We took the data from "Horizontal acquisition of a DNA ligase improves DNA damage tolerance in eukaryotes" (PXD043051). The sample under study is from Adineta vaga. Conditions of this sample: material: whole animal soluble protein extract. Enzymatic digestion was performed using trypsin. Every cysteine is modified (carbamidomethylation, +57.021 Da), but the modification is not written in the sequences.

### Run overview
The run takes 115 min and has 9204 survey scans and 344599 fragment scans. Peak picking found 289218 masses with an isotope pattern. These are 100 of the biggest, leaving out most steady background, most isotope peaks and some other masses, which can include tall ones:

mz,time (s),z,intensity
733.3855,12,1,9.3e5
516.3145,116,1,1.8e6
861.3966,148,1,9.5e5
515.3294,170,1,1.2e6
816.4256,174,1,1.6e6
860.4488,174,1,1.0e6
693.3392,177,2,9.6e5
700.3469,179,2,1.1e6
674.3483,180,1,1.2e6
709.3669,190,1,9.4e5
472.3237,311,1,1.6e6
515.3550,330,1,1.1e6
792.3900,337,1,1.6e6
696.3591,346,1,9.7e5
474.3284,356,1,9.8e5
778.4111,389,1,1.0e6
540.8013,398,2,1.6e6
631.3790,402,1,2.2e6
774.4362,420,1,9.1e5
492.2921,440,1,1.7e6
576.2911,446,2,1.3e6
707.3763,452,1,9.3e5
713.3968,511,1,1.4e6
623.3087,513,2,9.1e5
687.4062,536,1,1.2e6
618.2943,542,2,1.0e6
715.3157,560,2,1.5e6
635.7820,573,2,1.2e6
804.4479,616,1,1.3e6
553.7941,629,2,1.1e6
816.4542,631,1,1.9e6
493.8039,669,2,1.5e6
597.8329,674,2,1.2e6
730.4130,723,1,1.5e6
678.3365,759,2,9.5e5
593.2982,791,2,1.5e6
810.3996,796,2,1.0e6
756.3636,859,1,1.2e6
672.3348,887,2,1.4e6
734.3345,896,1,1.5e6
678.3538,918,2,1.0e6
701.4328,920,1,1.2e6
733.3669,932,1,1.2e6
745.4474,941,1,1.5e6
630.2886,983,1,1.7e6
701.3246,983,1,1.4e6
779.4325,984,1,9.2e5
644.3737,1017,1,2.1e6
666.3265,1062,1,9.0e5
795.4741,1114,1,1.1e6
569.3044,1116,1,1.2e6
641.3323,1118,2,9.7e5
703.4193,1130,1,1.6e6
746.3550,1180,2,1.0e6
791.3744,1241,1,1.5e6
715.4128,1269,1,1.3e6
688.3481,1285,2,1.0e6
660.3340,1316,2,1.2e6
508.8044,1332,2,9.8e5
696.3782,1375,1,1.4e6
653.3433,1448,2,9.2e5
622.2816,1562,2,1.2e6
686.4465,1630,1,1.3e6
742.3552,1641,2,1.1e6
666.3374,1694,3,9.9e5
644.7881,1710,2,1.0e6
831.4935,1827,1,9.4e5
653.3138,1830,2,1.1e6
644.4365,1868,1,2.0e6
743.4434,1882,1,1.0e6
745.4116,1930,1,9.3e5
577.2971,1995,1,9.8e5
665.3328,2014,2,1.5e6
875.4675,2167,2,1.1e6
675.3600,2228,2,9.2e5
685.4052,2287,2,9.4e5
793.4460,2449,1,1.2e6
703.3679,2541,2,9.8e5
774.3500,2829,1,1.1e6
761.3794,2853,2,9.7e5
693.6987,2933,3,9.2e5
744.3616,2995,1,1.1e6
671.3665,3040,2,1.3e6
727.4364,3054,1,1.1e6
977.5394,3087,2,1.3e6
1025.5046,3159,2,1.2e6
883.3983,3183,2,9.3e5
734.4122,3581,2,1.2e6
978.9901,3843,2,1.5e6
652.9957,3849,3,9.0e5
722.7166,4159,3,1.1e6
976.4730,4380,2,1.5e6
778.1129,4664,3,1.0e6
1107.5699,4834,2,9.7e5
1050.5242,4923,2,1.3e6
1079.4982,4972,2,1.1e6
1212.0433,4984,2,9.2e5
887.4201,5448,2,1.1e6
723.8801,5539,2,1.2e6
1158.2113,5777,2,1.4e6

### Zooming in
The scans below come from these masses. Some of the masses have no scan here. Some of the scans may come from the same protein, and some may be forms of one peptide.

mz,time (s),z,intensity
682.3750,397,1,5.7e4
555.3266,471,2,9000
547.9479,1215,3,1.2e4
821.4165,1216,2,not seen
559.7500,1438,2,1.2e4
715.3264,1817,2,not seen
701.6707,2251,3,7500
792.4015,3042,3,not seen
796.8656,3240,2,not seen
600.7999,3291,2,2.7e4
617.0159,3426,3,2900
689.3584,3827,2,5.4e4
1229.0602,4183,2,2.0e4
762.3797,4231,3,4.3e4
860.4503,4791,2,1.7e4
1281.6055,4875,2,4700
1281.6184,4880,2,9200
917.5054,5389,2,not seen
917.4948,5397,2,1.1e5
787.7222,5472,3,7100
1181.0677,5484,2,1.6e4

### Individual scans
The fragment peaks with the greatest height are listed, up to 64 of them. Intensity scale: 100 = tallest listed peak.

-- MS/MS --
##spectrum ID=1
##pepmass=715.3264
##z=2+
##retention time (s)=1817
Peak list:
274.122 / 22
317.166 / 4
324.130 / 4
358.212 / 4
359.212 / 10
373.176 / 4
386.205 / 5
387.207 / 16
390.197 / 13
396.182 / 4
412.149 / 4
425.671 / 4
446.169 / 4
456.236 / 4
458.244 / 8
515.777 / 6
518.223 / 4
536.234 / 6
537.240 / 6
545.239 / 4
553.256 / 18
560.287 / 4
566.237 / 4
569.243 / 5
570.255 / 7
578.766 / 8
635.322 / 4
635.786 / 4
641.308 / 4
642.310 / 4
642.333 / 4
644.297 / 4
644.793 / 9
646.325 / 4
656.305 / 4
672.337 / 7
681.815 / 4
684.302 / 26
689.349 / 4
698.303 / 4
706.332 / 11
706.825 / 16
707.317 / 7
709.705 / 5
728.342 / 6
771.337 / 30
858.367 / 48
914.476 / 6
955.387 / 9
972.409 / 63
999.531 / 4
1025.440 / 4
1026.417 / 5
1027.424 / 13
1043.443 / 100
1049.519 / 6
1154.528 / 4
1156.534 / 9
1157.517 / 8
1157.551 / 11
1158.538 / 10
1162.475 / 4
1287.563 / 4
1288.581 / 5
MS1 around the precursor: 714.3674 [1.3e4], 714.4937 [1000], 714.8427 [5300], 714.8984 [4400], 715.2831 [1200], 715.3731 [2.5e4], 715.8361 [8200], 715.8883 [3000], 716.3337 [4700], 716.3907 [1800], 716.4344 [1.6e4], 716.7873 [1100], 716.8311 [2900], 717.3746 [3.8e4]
Annotated peaks: y3 (390.197) | y4 (553.256) | y5 (684.302) | y6 (771.337) | y7 (858.367) | y8 (972.409) | y9 (1043.443) | y10 (1156.534) | y10++ (578.766) | y11 (1287.563) | y11++ (644.297) | b3 (274.122) | b4 (387.207) | b5 (458.244) | y3-NH3 (373.176) | y4-NH3 (536.234) | y8-NH3 (955.387) | y9-H2O (1025.440) | y9-NH3 (1026.417) | y10-NH3++ (570.255) | y11-NH3++ (635.786) | b7-H2O (641.308) | b8-H2O (728.342) | a4 (359.212) | parent-H2O++ (706.332) | parent-NH3++ (706.825) | internal IANS (386.205)
Best hit: AAMIANSSMYNEK - confident

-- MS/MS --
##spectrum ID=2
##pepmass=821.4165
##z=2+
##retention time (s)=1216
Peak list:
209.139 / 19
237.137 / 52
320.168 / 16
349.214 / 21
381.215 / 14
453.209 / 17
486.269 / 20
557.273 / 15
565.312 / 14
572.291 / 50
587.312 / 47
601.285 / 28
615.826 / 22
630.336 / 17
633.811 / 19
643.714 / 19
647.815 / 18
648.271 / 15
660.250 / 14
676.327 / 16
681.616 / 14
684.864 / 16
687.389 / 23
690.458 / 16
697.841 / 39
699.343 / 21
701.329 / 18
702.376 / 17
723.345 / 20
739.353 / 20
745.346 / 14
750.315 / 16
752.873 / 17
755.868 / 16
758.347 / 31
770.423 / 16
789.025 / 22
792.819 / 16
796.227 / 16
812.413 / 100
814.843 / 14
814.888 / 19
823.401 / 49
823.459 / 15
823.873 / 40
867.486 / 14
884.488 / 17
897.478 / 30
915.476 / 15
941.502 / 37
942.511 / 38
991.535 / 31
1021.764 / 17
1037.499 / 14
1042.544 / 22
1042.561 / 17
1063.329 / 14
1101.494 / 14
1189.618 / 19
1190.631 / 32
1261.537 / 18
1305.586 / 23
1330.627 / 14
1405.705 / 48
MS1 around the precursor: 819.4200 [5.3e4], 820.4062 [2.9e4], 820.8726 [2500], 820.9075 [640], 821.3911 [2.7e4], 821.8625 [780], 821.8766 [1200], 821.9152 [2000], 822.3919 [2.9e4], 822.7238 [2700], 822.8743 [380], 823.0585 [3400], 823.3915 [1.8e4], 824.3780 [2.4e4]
Annotated peaks: y3 (349.214) | y4 (486.269) | y5 (587.312) | y8 (884.488) | y9 (941.502) | y10 (1042.561) | y11 (1189.618) | y13 (1405.705) | y14++ (752.873) | b2 (237.137) | b4 (453.209) | b6 (701.329) | b7 (758.347) | b13++ (697.841) | b3-H2O (320.168) | b10-H2O (1037.499) | b14-H2O++ (739.353) | a2 (209.139) | parent-H2O++ (812.413) | y9 isotope (942.511)
Best hit: HVTDFTGPTVTHTTK - confident

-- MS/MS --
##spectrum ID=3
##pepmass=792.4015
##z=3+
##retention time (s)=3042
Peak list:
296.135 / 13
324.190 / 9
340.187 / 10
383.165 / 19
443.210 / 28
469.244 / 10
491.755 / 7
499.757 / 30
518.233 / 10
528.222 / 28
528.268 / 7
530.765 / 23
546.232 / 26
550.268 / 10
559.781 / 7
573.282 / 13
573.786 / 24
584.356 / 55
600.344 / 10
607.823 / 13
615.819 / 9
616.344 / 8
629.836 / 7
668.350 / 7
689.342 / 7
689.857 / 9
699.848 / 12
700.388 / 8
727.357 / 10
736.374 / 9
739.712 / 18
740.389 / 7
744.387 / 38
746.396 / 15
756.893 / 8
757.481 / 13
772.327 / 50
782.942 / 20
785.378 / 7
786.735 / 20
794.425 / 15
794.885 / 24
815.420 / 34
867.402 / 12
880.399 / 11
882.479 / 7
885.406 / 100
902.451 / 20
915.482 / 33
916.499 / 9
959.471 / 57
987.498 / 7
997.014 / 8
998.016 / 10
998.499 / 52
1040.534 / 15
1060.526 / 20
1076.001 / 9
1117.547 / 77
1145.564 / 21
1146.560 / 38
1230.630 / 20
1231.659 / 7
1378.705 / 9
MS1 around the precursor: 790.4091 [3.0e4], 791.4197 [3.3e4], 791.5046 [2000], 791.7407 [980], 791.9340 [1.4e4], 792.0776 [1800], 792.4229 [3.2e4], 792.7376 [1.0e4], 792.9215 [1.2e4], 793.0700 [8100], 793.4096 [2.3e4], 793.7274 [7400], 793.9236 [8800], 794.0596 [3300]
Annotated peaks: y5 (584.356) | y6 (744.387) | y7 (815.420) | y8 (902.451) | y9 (959.471) | y10 (1060.526) | y10++ (530.765) | y11 (1117.547) | y12 (1230.630) | y12++ (615.819) | y13++ (689.342) | y17++ (915.482) | y18++ (997.014) | y19++ (1040.534) | y20+++ (739.712) | b3 (296.135) | b4 (383.165) | b5 (546.232) | b7 (772.327) | b8 (885.406) | b8++ (443.210) | b9 (998.499) | b9++ (499.757) | b10 (1145.564) | b10++ (573.282) | b11++ (629.836) | y6-NH3 (727.357) | y11-H2O++ (550.268) | b5-H2O (528.222) | b8-H2O (867.402) | b13-H2O++ (699.848) | a5 (518.233) | parent-NH3+++ (786.735) | internal PEI (340.187) | internal PEIIF (600.344)
Best hit: TGHSYPEIIFLGTGSACPSKPR - confident

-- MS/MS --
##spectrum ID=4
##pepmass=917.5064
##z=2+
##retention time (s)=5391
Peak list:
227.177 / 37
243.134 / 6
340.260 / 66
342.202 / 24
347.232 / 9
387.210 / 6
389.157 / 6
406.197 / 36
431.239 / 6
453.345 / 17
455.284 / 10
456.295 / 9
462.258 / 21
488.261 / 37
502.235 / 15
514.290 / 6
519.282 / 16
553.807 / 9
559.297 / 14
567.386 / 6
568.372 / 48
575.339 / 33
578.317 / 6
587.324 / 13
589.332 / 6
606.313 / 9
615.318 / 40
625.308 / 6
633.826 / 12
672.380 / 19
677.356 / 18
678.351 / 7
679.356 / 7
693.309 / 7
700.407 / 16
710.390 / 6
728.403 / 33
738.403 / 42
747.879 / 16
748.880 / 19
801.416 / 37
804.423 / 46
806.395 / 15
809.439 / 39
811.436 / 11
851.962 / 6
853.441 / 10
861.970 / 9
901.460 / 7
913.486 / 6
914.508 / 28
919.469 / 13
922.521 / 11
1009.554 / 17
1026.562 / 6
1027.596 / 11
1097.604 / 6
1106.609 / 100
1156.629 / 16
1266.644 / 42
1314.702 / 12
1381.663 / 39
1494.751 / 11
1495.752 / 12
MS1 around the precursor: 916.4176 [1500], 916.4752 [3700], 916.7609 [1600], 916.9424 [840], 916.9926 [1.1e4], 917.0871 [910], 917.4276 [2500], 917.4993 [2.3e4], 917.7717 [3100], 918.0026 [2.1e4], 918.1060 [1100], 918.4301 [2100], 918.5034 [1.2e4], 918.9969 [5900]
Annotated peaks: none made
Best hit: no peptide assigned

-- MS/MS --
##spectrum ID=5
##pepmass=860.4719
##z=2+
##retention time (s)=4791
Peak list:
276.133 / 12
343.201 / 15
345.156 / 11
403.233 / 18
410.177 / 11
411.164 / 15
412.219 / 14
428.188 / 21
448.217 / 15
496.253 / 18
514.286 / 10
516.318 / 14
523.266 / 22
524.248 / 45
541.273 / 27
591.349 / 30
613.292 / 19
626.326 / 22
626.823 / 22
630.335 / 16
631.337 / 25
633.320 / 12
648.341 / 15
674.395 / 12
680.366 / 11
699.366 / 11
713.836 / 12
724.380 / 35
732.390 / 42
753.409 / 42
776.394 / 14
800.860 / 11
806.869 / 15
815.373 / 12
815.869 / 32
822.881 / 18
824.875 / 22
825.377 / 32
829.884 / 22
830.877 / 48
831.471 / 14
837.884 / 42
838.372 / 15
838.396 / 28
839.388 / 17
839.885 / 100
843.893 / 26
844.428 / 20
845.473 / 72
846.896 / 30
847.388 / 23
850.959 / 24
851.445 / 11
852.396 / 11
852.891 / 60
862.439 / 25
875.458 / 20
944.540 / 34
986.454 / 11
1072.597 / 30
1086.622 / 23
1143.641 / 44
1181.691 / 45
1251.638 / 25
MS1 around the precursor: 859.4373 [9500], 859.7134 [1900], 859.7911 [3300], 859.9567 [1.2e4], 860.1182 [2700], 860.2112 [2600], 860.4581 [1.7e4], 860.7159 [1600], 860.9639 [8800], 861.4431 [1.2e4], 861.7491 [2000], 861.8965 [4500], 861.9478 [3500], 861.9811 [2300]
Annotated peaks: y3 (403.233) | y4 (516.318) | y5 (631.337) | y6 (732.390) | y7 (845.473) | y8 (944.540) | y9 (1072.597) | y10 (1143.641) | y13++ (753.409) | b3 (343.201) | b6 (648.341) | b7 (776.394) | b8 (875.458) | y12-H2O++ (680.366) | b4-H2O (412.219) | b6-H2O (630.335)
Best hit: TIQSFAQVLTDLQQK - confident

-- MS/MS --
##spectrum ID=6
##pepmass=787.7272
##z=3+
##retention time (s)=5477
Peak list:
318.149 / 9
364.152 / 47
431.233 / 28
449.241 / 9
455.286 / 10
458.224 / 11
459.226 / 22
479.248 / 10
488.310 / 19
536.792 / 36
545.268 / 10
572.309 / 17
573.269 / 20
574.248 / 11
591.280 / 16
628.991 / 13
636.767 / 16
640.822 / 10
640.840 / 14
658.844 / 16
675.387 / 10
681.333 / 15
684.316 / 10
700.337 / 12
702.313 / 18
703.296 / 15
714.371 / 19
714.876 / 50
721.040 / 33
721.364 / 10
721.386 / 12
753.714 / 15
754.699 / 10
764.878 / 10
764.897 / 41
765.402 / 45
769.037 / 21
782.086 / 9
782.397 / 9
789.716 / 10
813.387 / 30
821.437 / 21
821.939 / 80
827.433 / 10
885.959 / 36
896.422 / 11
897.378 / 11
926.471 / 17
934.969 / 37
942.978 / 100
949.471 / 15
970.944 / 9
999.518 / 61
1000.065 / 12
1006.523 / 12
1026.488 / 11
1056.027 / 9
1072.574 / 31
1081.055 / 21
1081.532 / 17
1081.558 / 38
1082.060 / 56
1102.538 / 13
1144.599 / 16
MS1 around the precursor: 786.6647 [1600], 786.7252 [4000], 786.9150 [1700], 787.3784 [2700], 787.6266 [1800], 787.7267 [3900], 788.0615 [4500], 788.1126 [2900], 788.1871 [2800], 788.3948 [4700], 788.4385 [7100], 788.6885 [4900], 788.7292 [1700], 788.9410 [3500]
Annotated peaks: y4 (488.310) | y9 (1072.574) | y9++ (536.792) | y10++ (572.309) | y11++ (640.840) | y12++ (714.371) | y13++ (764.897) | y14++ (821.437) | y15++ (885.959) | y16++ (942.978) | y17++ (999.518) | y18++ (1081.055) | y18+++ (721.040) | b3 (364.152) | b5 (591.280) | b9 (1081.532) | b4-H2O (459.226) | b5-H2O (573.269) | b5-NH3 (574.248) | b6-H2O (702.313) | b6-NH3 (703.296) | internal IDLL (455.286) | internal NEIT (458.224) | y13++ isotope (765.402) | y18++ isotope (1081.558) | y18++ 2nd isotope (1082.060)
Best hit: EAYLNEITFHAPCDVIDLLK - confident

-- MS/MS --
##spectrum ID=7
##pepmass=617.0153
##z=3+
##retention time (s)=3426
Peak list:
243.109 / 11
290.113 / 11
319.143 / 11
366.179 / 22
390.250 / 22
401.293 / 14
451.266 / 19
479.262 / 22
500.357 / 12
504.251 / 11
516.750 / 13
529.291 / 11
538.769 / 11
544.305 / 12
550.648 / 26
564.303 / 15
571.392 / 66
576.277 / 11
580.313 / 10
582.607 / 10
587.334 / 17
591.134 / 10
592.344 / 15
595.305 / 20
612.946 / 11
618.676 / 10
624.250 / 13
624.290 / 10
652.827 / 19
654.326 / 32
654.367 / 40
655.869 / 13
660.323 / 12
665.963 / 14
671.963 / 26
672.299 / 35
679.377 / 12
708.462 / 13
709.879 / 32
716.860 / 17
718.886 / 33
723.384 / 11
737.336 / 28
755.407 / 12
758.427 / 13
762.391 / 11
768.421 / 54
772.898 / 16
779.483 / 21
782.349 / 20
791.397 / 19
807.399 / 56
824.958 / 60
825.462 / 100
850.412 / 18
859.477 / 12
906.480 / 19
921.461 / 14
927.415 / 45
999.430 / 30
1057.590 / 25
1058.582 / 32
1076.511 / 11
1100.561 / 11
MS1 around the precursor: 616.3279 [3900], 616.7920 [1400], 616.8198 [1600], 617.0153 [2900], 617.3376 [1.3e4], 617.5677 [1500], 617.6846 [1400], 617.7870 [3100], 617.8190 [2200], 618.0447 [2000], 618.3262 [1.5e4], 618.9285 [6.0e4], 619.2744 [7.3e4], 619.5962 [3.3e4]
Annotated peaks: y4 (500.357) | y5 (571.392) | y6 (708.462) | y7 (779.483) | y7++ (390.250) | y9 (1057.590) | y9++ (529.291) | y11++ (654.367) | y12++ (718.886) | y13++ (768.421) | y14++ (824.958) | b6 (679.377) | y12-H2O++ (709.879) | internal VEH (366.179) | internal LVEH (479.262) | y14++ isotope (825.462)
Best hit: TVLVEHIYDAHALVLR - confident

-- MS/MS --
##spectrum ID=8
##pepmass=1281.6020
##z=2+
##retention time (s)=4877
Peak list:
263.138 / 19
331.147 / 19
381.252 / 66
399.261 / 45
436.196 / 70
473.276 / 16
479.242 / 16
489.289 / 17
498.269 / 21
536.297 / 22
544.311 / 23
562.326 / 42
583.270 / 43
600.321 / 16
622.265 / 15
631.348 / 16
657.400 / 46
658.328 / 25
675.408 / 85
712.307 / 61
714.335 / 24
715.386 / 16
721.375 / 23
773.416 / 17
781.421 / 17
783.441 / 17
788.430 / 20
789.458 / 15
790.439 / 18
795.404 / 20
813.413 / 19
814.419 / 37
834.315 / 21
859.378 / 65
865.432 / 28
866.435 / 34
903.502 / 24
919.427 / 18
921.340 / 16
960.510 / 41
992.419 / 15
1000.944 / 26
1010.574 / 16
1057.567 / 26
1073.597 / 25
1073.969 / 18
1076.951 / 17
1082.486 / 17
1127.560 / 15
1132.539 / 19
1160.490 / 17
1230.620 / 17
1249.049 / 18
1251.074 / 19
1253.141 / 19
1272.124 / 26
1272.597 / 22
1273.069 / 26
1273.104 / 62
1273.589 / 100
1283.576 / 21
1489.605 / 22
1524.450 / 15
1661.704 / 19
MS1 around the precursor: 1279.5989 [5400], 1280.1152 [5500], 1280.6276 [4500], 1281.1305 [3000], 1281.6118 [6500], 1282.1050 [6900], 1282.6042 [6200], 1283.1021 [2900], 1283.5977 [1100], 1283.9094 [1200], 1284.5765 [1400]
Annotated peaks: y3 (436.196) | y4 (583.270) | y5 (712.307) | y6 (859.378) | y12 (1489.605) | y17++ (1000.944) | y18++ (1082.486) | b4 (399.261) | b5 (562.326) | b6 (675.408) | b7 (789.458) | b8 (903.502) | b9 (960.510) | b10 (1073.597) | y17-NH3++ (992.419) | y18-NH3++ (1073.969) | b4-H2O (381.252) | b5-H2O (544.311) | b6-H2O (657.400) | parent-H2O++ (1272.597) | parent-NH3++ (1273.104)
Best hit: ALTIYINNGISQDDNAFEFCTR - confident

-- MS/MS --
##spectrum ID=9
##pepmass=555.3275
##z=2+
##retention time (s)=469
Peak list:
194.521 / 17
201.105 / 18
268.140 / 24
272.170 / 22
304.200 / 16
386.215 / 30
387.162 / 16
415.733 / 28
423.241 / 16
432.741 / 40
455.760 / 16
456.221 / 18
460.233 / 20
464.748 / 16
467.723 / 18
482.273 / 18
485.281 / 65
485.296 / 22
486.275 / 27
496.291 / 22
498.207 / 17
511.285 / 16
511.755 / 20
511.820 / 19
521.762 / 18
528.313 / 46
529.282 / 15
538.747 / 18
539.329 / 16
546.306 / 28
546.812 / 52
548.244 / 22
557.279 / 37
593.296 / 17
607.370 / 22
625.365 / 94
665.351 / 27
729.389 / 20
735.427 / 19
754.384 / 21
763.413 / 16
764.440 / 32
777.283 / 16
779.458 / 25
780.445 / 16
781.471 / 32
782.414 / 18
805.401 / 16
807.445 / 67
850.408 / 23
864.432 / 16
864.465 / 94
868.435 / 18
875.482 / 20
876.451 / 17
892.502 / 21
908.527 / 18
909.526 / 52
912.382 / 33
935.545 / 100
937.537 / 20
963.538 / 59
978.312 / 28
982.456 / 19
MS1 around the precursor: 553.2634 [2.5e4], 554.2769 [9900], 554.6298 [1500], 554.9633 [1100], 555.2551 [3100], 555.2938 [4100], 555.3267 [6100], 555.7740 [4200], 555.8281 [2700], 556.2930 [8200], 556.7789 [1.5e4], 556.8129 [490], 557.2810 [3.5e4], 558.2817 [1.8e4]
Annotated peaks: none made
Best hit: no reliable match

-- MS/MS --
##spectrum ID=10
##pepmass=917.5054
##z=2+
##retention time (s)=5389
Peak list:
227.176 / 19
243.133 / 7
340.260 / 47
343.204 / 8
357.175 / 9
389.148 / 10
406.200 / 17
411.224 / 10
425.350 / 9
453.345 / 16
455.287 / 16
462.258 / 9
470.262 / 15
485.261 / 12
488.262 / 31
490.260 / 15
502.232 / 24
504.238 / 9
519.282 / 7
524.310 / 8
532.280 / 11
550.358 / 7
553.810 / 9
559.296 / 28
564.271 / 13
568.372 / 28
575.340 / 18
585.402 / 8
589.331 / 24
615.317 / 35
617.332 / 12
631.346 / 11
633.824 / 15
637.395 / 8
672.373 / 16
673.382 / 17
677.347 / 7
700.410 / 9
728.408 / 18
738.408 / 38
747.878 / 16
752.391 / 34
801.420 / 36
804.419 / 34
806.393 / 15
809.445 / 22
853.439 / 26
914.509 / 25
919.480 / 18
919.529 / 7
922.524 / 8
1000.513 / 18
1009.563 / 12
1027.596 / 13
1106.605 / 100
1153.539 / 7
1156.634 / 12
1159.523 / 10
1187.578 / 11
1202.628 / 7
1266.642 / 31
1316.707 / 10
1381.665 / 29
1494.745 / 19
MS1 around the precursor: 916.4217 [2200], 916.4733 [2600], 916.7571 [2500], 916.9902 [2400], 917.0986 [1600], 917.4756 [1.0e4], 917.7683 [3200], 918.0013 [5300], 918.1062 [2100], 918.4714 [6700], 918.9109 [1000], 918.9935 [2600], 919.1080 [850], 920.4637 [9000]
Annotated peaks: none made
Best hit: unidentified

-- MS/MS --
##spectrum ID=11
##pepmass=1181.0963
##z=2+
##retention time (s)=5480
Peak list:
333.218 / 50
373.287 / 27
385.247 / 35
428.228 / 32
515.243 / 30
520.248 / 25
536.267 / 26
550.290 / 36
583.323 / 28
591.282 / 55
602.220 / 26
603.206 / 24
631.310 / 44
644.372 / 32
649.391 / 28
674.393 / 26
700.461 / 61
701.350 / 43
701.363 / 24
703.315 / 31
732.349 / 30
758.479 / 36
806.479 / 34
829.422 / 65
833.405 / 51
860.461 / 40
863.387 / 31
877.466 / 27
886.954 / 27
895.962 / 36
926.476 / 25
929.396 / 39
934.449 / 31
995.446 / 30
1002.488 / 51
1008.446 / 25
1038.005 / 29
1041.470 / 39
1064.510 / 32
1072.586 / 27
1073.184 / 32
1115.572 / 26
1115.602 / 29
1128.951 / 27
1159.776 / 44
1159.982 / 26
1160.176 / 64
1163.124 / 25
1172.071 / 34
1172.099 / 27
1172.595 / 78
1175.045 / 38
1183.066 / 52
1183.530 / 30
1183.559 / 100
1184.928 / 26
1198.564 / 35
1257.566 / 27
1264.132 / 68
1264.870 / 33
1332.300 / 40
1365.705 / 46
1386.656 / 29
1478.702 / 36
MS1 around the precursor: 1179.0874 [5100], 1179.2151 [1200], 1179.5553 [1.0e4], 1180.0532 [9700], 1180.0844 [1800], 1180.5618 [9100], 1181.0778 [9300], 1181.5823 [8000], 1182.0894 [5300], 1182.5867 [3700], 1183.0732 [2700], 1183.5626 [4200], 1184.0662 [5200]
Annotated peaks: y3 (373.287) | y6 (700.461) | y9 (1072.586) | b5 (591.282) | b7 (833.405) | b8 (934.449) | b12 (1386.656) | b9-NH3 (1064.510) | parent-H2O++ (1172.099) | parent-NH3++ (1172.595)
Best hit: EAYLNEITFHAPCDVIDLLK - probable

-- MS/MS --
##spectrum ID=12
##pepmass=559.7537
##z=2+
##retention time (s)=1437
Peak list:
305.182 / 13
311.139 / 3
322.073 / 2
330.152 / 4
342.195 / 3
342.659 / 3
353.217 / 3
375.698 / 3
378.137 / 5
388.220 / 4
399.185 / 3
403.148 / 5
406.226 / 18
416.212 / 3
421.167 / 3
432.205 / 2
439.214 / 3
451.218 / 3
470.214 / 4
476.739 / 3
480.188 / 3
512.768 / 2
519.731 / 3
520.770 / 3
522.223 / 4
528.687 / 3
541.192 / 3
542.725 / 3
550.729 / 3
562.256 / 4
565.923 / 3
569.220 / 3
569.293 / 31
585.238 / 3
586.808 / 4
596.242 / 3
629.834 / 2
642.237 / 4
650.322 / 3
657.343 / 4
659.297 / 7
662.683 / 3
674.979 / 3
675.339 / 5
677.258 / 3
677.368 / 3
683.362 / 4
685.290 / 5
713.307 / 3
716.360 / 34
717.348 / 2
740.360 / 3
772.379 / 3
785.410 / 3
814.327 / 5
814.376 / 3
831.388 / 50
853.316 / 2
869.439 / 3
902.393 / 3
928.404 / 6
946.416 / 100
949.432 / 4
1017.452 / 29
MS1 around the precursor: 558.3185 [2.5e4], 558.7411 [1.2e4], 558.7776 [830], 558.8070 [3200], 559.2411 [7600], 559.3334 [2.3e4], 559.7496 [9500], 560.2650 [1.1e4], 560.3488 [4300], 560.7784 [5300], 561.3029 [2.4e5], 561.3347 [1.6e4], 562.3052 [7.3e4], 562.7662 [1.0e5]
Annotated peaks: y3 (305.182) | y4 (406.226) | y5 (569.293) | y6 (716.360) | y7 (831.388) | y8 (946.416) | y9 (1017.452) | b4 (403.148) | b7 (814.327) | y4-H2O (388.220) | y8-H2O (928.404) | internal FY (311.139) | internal DDFY (541.192)
Best hit: TADDFYTGTK - confident

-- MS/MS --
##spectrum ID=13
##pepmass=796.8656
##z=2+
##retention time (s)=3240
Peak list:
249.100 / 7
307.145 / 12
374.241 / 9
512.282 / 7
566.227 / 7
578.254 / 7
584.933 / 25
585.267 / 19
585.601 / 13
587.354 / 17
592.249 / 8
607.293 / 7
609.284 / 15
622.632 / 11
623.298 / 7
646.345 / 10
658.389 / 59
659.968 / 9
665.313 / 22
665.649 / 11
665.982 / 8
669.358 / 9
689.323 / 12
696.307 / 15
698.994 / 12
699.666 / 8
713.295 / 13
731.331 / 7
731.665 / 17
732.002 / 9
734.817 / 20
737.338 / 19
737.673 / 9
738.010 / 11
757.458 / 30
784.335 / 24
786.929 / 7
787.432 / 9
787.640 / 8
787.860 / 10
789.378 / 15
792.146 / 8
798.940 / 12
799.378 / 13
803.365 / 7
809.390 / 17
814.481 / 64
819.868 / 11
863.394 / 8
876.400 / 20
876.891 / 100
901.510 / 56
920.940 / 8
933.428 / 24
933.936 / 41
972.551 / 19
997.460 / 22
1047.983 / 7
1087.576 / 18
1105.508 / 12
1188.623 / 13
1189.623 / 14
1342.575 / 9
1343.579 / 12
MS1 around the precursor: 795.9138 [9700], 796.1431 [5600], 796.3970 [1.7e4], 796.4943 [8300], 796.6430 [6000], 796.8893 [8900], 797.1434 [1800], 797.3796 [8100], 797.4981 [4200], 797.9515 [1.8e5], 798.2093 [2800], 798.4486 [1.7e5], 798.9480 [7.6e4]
Annotated peaks: y2 (307.145) | y5 (566.227) | y6 (713.295) | y7 (784.335) | y12 (1342.575) | b5 (609.284) | b6 (696.307) | b7 (809.390) | parent-H2O++ (787.860) | y12 isotope (1343.579)
Best hit: HIDGWSLAFSGDCK - probable

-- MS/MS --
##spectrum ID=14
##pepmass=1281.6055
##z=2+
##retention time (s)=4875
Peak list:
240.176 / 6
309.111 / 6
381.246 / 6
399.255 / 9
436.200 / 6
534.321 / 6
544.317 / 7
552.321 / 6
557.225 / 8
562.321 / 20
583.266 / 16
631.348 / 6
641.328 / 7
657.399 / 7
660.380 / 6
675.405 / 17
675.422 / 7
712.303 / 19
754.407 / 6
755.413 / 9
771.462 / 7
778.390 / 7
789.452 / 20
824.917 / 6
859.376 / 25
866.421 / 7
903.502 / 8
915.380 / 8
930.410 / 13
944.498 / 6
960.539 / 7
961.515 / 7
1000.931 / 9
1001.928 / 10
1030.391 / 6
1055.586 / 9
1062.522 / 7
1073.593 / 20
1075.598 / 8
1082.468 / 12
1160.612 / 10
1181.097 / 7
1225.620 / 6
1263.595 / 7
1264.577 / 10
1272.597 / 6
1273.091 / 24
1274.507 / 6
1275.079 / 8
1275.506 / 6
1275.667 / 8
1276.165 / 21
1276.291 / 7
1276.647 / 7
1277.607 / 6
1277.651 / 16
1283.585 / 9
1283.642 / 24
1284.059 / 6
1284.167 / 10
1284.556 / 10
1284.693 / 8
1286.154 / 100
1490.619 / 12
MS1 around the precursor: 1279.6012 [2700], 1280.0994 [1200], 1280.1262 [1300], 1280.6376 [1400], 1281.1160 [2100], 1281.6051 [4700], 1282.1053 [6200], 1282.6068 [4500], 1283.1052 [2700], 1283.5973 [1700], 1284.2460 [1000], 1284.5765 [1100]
The same precursor as scan 8 and at about the same time. Recurring here: that scan's b8, b10, y3, y4, y5, y6, y17++ and y18++.
Annotated peaks: y3 (436.200) | y4 (583.266) | y5 (712.303) | y6 (859.376) | y7 (930.410) | y10 (1274.507) | y17++ (1000.931) | y18++ (1082.468) | b4 (399.255) | b5 (562.321) | b6 (675.405) | b7 (789.452) | b8 (903.502) | b10 (1073.593) | b11 (1160.612) | b4-H2O (381.246) | b5-H2O (544.317) | b6-H2O (657.399) | b10-H2O (1055.586) | parent-H2O++ (1272.597) | parent-NH3++ (1273.091) | y10 isotope (1275.506)
Best hit: ALTIYINNGISQDDNAFEFCTR - confident

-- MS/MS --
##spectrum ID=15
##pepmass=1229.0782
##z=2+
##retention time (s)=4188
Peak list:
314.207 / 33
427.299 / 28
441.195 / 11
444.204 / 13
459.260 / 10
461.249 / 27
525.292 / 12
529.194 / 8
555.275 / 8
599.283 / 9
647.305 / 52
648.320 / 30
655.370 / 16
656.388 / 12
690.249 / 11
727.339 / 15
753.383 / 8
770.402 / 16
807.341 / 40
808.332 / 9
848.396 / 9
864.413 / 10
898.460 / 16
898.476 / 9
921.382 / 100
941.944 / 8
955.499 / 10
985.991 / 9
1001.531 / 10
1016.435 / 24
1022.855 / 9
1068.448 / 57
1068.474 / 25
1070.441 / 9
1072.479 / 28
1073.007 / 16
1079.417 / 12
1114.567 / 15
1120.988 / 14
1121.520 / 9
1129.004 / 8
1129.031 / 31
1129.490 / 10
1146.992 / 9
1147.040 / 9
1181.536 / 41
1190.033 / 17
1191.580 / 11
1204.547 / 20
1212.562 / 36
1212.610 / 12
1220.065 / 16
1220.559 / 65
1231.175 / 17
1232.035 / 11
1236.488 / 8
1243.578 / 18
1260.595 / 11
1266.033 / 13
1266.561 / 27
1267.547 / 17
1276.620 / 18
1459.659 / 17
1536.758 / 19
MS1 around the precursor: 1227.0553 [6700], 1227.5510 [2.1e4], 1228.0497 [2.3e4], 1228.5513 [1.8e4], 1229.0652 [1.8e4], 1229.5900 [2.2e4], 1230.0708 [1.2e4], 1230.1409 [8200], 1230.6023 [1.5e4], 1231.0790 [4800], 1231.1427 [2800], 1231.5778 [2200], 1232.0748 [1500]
Annotated peaks: none made
Best hit: no reliable match

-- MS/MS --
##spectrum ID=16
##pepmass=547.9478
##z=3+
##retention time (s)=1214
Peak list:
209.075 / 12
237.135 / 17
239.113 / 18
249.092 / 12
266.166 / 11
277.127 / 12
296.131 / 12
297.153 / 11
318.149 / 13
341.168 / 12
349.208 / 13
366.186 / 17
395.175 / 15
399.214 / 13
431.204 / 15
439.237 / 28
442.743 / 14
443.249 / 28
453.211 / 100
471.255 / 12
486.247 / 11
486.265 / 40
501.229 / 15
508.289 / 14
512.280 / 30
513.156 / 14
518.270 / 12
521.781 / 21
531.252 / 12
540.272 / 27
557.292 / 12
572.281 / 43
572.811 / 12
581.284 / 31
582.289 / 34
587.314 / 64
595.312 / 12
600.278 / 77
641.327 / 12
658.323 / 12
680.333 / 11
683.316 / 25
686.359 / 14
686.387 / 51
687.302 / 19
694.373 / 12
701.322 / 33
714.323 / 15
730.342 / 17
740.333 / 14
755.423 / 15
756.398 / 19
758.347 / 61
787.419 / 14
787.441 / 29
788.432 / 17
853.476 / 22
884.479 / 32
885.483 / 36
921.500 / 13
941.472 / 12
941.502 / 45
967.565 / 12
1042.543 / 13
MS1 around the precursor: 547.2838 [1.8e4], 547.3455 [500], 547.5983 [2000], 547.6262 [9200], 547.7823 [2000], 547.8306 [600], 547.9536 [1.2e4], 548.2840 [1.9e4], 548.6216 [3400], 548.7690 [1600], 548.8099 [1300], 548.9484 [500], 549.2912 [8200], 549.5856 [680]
Same neutral mass as scan 2, in a different charge state and at about the same time. Recurring here: that scan's b6, b7, y3, y4, y5, y8, y9 and y10.
Annotated peaks: y3 (349.208) | y4 (486.265) | y5 (587.314) | y6 (686.387) | y7 (787.441) | y8 (884.479) | y8++ (442.743) | y9 (941.502) | y9++ (471.255) | y10 (1042.543) | y10++ (521.781) | y11++ (595.312) | b2 (237.135) | b4 (453.211) | b5 (600.278) | b6 (701.322) | b7 (758.347) | b6-H2O (683.316) | b7-H2O (740.333) | a5 (572.281) | internal TH (239.113)
Best hit: HVTDFTGPTVTHTTK - confident

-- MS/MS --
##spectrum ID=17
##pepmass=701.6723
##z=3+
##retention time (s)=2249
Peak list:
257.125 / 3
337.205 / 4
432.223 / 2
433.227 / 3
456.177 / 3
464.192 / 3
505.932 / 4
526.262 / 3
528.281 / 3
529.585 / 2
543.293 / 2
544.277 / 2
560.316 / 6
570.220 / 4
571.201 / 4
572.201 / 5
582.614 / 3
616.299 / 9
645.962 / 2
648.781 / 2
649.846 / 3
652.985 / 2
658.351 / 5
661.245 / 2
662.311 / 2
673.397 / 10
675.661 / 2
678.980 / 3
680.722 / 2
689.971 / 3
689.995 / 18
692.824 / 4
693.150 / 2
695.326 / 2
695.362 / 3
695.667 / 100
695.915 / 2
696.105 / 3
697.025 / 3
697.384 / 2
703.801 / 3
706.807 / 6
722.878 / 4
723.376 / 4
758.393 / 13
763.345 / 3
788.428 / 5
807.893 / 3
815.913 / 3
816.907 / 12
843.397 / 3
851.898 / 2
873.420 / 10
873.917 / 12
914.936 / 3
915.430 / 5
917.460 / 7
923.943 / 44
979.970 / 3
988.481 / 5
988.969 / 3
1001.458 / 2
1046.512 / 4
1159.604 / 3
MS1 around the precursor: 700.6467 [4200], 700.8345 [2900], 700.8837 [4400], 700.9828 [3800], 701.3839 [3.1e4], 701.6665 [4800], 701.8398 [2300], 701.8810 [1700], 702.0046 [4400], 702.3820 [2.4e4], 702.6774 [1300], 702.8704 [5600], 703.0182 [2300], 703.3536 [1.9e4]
Annotated peaks: y3 (432.223) | y4 (560.316) | y5 (673.397) | y5++ (337.205) | y6 (788.428) | y7 (917.460) | y8 (1046.512) | y9 (1159.604) | y10++ (658.351) | y11++ (722.878) | y12++ (758.393) | y13++ (815.913) | y14++ (873.420) | y14+++ (582.614) | y15++ (923.943) | y15+++ (616.299) | b2 (257.125) | y4-NH3 (543.293) | y10-NH3++ (649.846) | y15-H2O++ (914.936) | y15-NH3++ (915.430) | b4-NH3 (456.177) | b5-H2O (570.220) | b5-NH3 (571.201) | b8-NH3++ (464.192) | b12-H2O++ (706.807) | b13-H2O++ (763.345) | parent-H2O+++ (695.667) | internal ERIE (528.281) | y11++ isotope (723.376) | y14++ isotope (873.917)
Best hit: QQTDDAERIEEDLKQER - confident

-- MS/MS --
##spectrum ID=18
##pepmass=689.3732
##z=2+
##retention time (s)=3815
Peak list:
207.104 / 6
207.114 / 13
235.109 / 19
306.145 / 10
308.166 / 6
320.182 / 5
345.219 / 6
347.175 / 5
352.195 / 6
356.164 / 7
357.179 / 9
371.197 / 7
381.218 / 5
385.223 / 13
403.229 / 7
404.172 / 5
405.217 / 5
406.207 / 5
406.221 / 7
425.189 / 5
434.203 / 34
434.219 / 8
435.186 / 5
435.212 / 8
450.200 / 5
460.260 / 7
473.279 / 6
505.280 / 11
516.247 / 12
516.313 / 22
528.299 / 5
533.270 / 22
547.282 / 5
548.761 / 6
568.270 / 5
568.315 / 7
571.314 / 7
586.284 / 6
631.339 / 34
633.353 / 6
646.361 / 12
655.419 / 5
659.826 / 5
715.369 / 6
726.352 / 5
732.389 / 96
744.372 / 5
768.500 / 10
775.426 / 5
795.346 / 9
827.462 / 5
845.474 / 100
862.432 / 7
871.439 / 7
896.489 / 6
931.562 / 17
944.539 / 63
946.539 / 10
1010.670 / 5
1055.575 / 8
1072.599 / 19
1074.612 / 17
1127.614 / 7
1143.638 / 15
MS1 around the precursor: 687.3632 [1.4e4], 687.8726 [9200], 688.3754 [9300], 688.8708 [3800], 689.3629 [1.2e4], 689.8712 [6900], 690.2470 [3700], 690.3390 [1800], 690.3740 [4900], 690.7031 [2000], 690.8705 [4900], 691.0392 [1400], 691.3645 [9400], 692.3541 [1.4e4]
Relative to scan 5, the neutral mass is about 342.20 Da lighter. Recurring here: scan 5's y3, y4, y5, y6, y7, y8, y9 and y10. Shifted by that mass: that scan's b6 to 306.145 (b3 here), b7 to 434.203 (b4 here), b8 to 533.270 (b5 here).
Annotated peaks: y3 (403.229) | y4 (516.313) | y5 (631.339) | y6 (732.389) | y7 (845.474) | y8 (944.539) | y9 (1072.599) | y10 (1143.638) | b2 (235.109) | b3 (306.145) | b4 (434.203) | b5 (533.270) | b6 (646.361) | b8 (862.432) | y6-NH3 (715.369) | y7-H2O (827.462) | y9-NH3 (1055.575) | b5-NH3 (516.247) | a2 (207.114) | a4 (406.207) | a5 (505.280) | internal DLQ (357.179)
Best hit: SFAQVLTDLQQK - confident

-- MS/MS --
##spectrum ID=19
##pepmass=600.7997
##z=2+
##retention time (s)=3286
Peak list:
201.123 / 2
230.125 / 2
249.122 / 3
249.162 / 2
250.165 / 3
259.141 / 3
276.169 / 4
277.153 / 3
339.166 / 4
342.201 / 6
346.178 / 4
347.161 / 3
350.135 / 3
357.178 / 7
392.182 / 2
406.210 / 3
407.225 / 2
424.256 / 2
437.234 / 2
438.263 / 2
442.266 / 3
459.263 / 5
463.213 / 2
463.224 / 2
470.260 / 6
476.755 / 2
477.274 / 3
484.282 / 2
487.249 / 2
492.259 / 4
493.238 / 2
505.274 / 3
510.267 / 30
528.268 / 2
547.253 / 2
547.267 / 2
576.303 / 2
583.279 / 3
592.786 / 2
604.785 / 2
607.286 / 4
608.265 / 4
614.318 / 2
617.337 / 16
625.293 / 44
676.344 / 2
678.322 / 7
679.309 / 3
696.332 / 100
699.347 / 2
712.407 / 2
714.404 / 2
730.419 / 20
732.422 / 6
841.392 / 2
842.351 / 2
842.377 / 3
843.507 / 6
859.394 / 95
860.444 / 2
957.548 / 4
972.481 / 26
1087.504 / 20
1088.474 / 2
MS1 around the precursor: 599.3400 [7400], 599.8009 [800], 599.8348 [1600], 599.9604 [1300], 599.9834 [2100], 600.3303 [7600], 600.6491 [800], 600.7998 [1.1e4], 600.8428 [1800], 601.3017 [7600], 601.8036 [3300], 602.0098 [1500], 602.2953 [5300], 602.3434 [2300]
Annotated peaks: none made
Best hit: no peptide assigned

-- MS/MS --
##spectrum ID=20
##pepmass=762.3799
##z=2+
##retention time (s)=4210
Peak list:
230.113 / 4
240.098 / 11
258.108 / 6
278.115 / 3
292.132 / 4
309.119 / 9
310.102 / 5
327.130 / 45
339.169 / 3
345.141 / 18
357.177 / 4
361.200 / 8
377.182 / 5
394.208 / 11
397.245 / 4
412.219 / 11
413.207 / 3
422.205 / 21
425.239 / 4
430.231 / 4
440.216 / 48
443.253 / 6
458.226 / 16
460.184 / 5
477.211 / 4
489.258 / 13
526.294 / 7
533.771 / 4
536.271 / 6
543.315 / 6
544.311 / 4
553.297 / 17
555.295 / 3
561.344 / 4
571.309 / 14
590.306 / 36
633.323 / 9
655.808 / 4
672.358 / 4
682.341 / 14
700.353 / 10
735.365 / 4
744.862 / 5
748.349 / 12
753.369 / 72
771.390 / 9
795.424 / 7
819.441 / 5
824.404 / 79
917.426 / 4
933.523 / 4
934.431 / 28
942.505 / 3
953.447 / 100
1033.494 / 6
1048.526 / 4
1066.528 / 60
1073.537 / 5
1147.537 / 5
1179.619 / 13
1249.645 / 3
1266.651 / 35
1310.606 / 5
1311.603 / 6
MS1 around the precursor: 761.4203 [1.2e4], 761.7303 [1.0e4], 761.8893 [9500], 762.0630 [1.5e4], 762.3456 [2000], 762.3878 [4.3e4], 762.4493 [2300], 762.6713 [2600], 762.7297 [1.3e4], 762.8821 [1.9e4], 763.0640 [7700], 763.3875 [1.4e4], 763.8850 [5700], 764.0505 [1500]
Annotated peaks: y2 (361.200) | y3 (489.258) | b2 (258.108) | b3 (345.141) | b4 (458.226) | b5 (571.309) | b6 (700.353) | b7 (771.390) | b9 (1033.494) | b2-H2O (240.098) | b3-H2O (327.130) | b4-H2O (440.216) | b5-H2O (553.297) | b6-H2O (682.341) | a2 (230.113) | a4 (430.231) | a5 (543.315) | a6 (672.358) | internal SLIE (443.253)
Best hit: EQSLIEAFN(+0.98)QWR via the M+2 peak - possible; EQSLIEAFNQWR via the M+3 peak - possible

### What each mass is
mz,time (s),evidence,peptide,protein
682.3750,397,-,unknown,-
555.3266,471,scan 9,unknown,-
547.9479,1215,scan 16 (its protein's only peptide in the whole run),HVTDFTGPTVTHTTK,PDZ domain-containing protein (A0A814HPB5) (rests on one peptide)
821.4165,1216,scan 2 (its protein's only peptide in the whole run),HVTDFTGPTVTHTTK,PDZ domain-containing protein (A0A814HPB5) (rests on one peptide)
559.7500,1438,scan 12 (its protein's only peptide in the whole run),TADDFYTGTK,dihydropyrimidinase (A0A815DZE7) (rests on one peptide)
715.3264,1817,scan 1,AAMIANSSMYNEK,Uncharacterized protein (A0A816B0H2)
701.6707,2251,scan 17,QQTDDAERIEEDLKQER,a variant or close relative of Uncharacterized protein (A0A816B0H2)
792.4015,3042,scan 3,TGHSYPEIIFLGTGSACPSKPR,ribonuclease Z (A0A814CYJ5)
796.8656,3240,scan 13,HIDGWSLAFSGDCK,ribonuclease Z (A0A814CYJ5)
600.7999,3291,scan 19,unknown,-
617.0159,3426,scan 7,TVLVEHIYDAHALVLR,ribonuclease Z (A0A814CYJ5)
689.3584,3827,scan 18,SFAQVLTDLQQK,L-type lectin-like domain-containing protein (A0A815ZBX9)
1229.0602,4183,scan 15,unknown,-
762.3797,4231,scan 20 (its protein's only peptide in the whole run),EQSLIEAFN(+0.98)QWR via the M+2 peak (uncertain),dihydropyrimidinase (A0A815DZE7) (rests on one peptide)
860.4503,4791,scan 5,TIQSFAQVLTDLQQK,L-type lectin-like domain-containing protein (A0A815ZBX9)
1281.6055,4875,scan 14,ALTIYINNGISQDDNAFEFCTR,L-type lectin-like domain-containing protein (A0A815ZBX9)
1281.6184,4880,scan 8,ALTIYINNGISQDDNAFEFCTR,L-type lectin-like domain-containing protein (A0A815ZBX9)
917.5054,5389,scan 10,unknown,-
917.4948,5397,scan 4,unknown,-
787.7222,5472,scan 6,EAYLNEITFHAPCDVIDLLK,ribonuclease Z (A0A814CYJ5)
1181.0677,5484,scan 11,EAYLNEITFHAPCDVIDLLK,ribonuclease Z (A0A814CYJ5)

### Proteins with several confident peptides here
- Scans 1 and 17: 2 peptides of Uncharacterized protein (XAT740_LOCUS48036, A0A816B0H2, Adineta ricciae) or of its close relatives.
- Scans 3, 6, 7, 11 and 13: 4 peptides of ribonuclease Z (XAT740_LOCUS10450, A0A814CYJ5, Adineta ricciae). These scans cover residues 145-164, 476-497 and 648-677 of its 1146 residues.
- Scans 5, 8, 14 and 18: 3 peptides of L-type lectin-like domain-containing protein (BJG266_LOCUS33089, A0A815ZBX9, Adineta steineri). These scans cover residues 199-220 and 396-410 of its 514 residues.
- Scans 12 and 20: 2 peptides of dihydropyrimidinase (EDS130_LOCUS30807, A0A815DZE7, Adineta ricciae). These scans cover residues 141-150 and 169-180 of its 639 residues.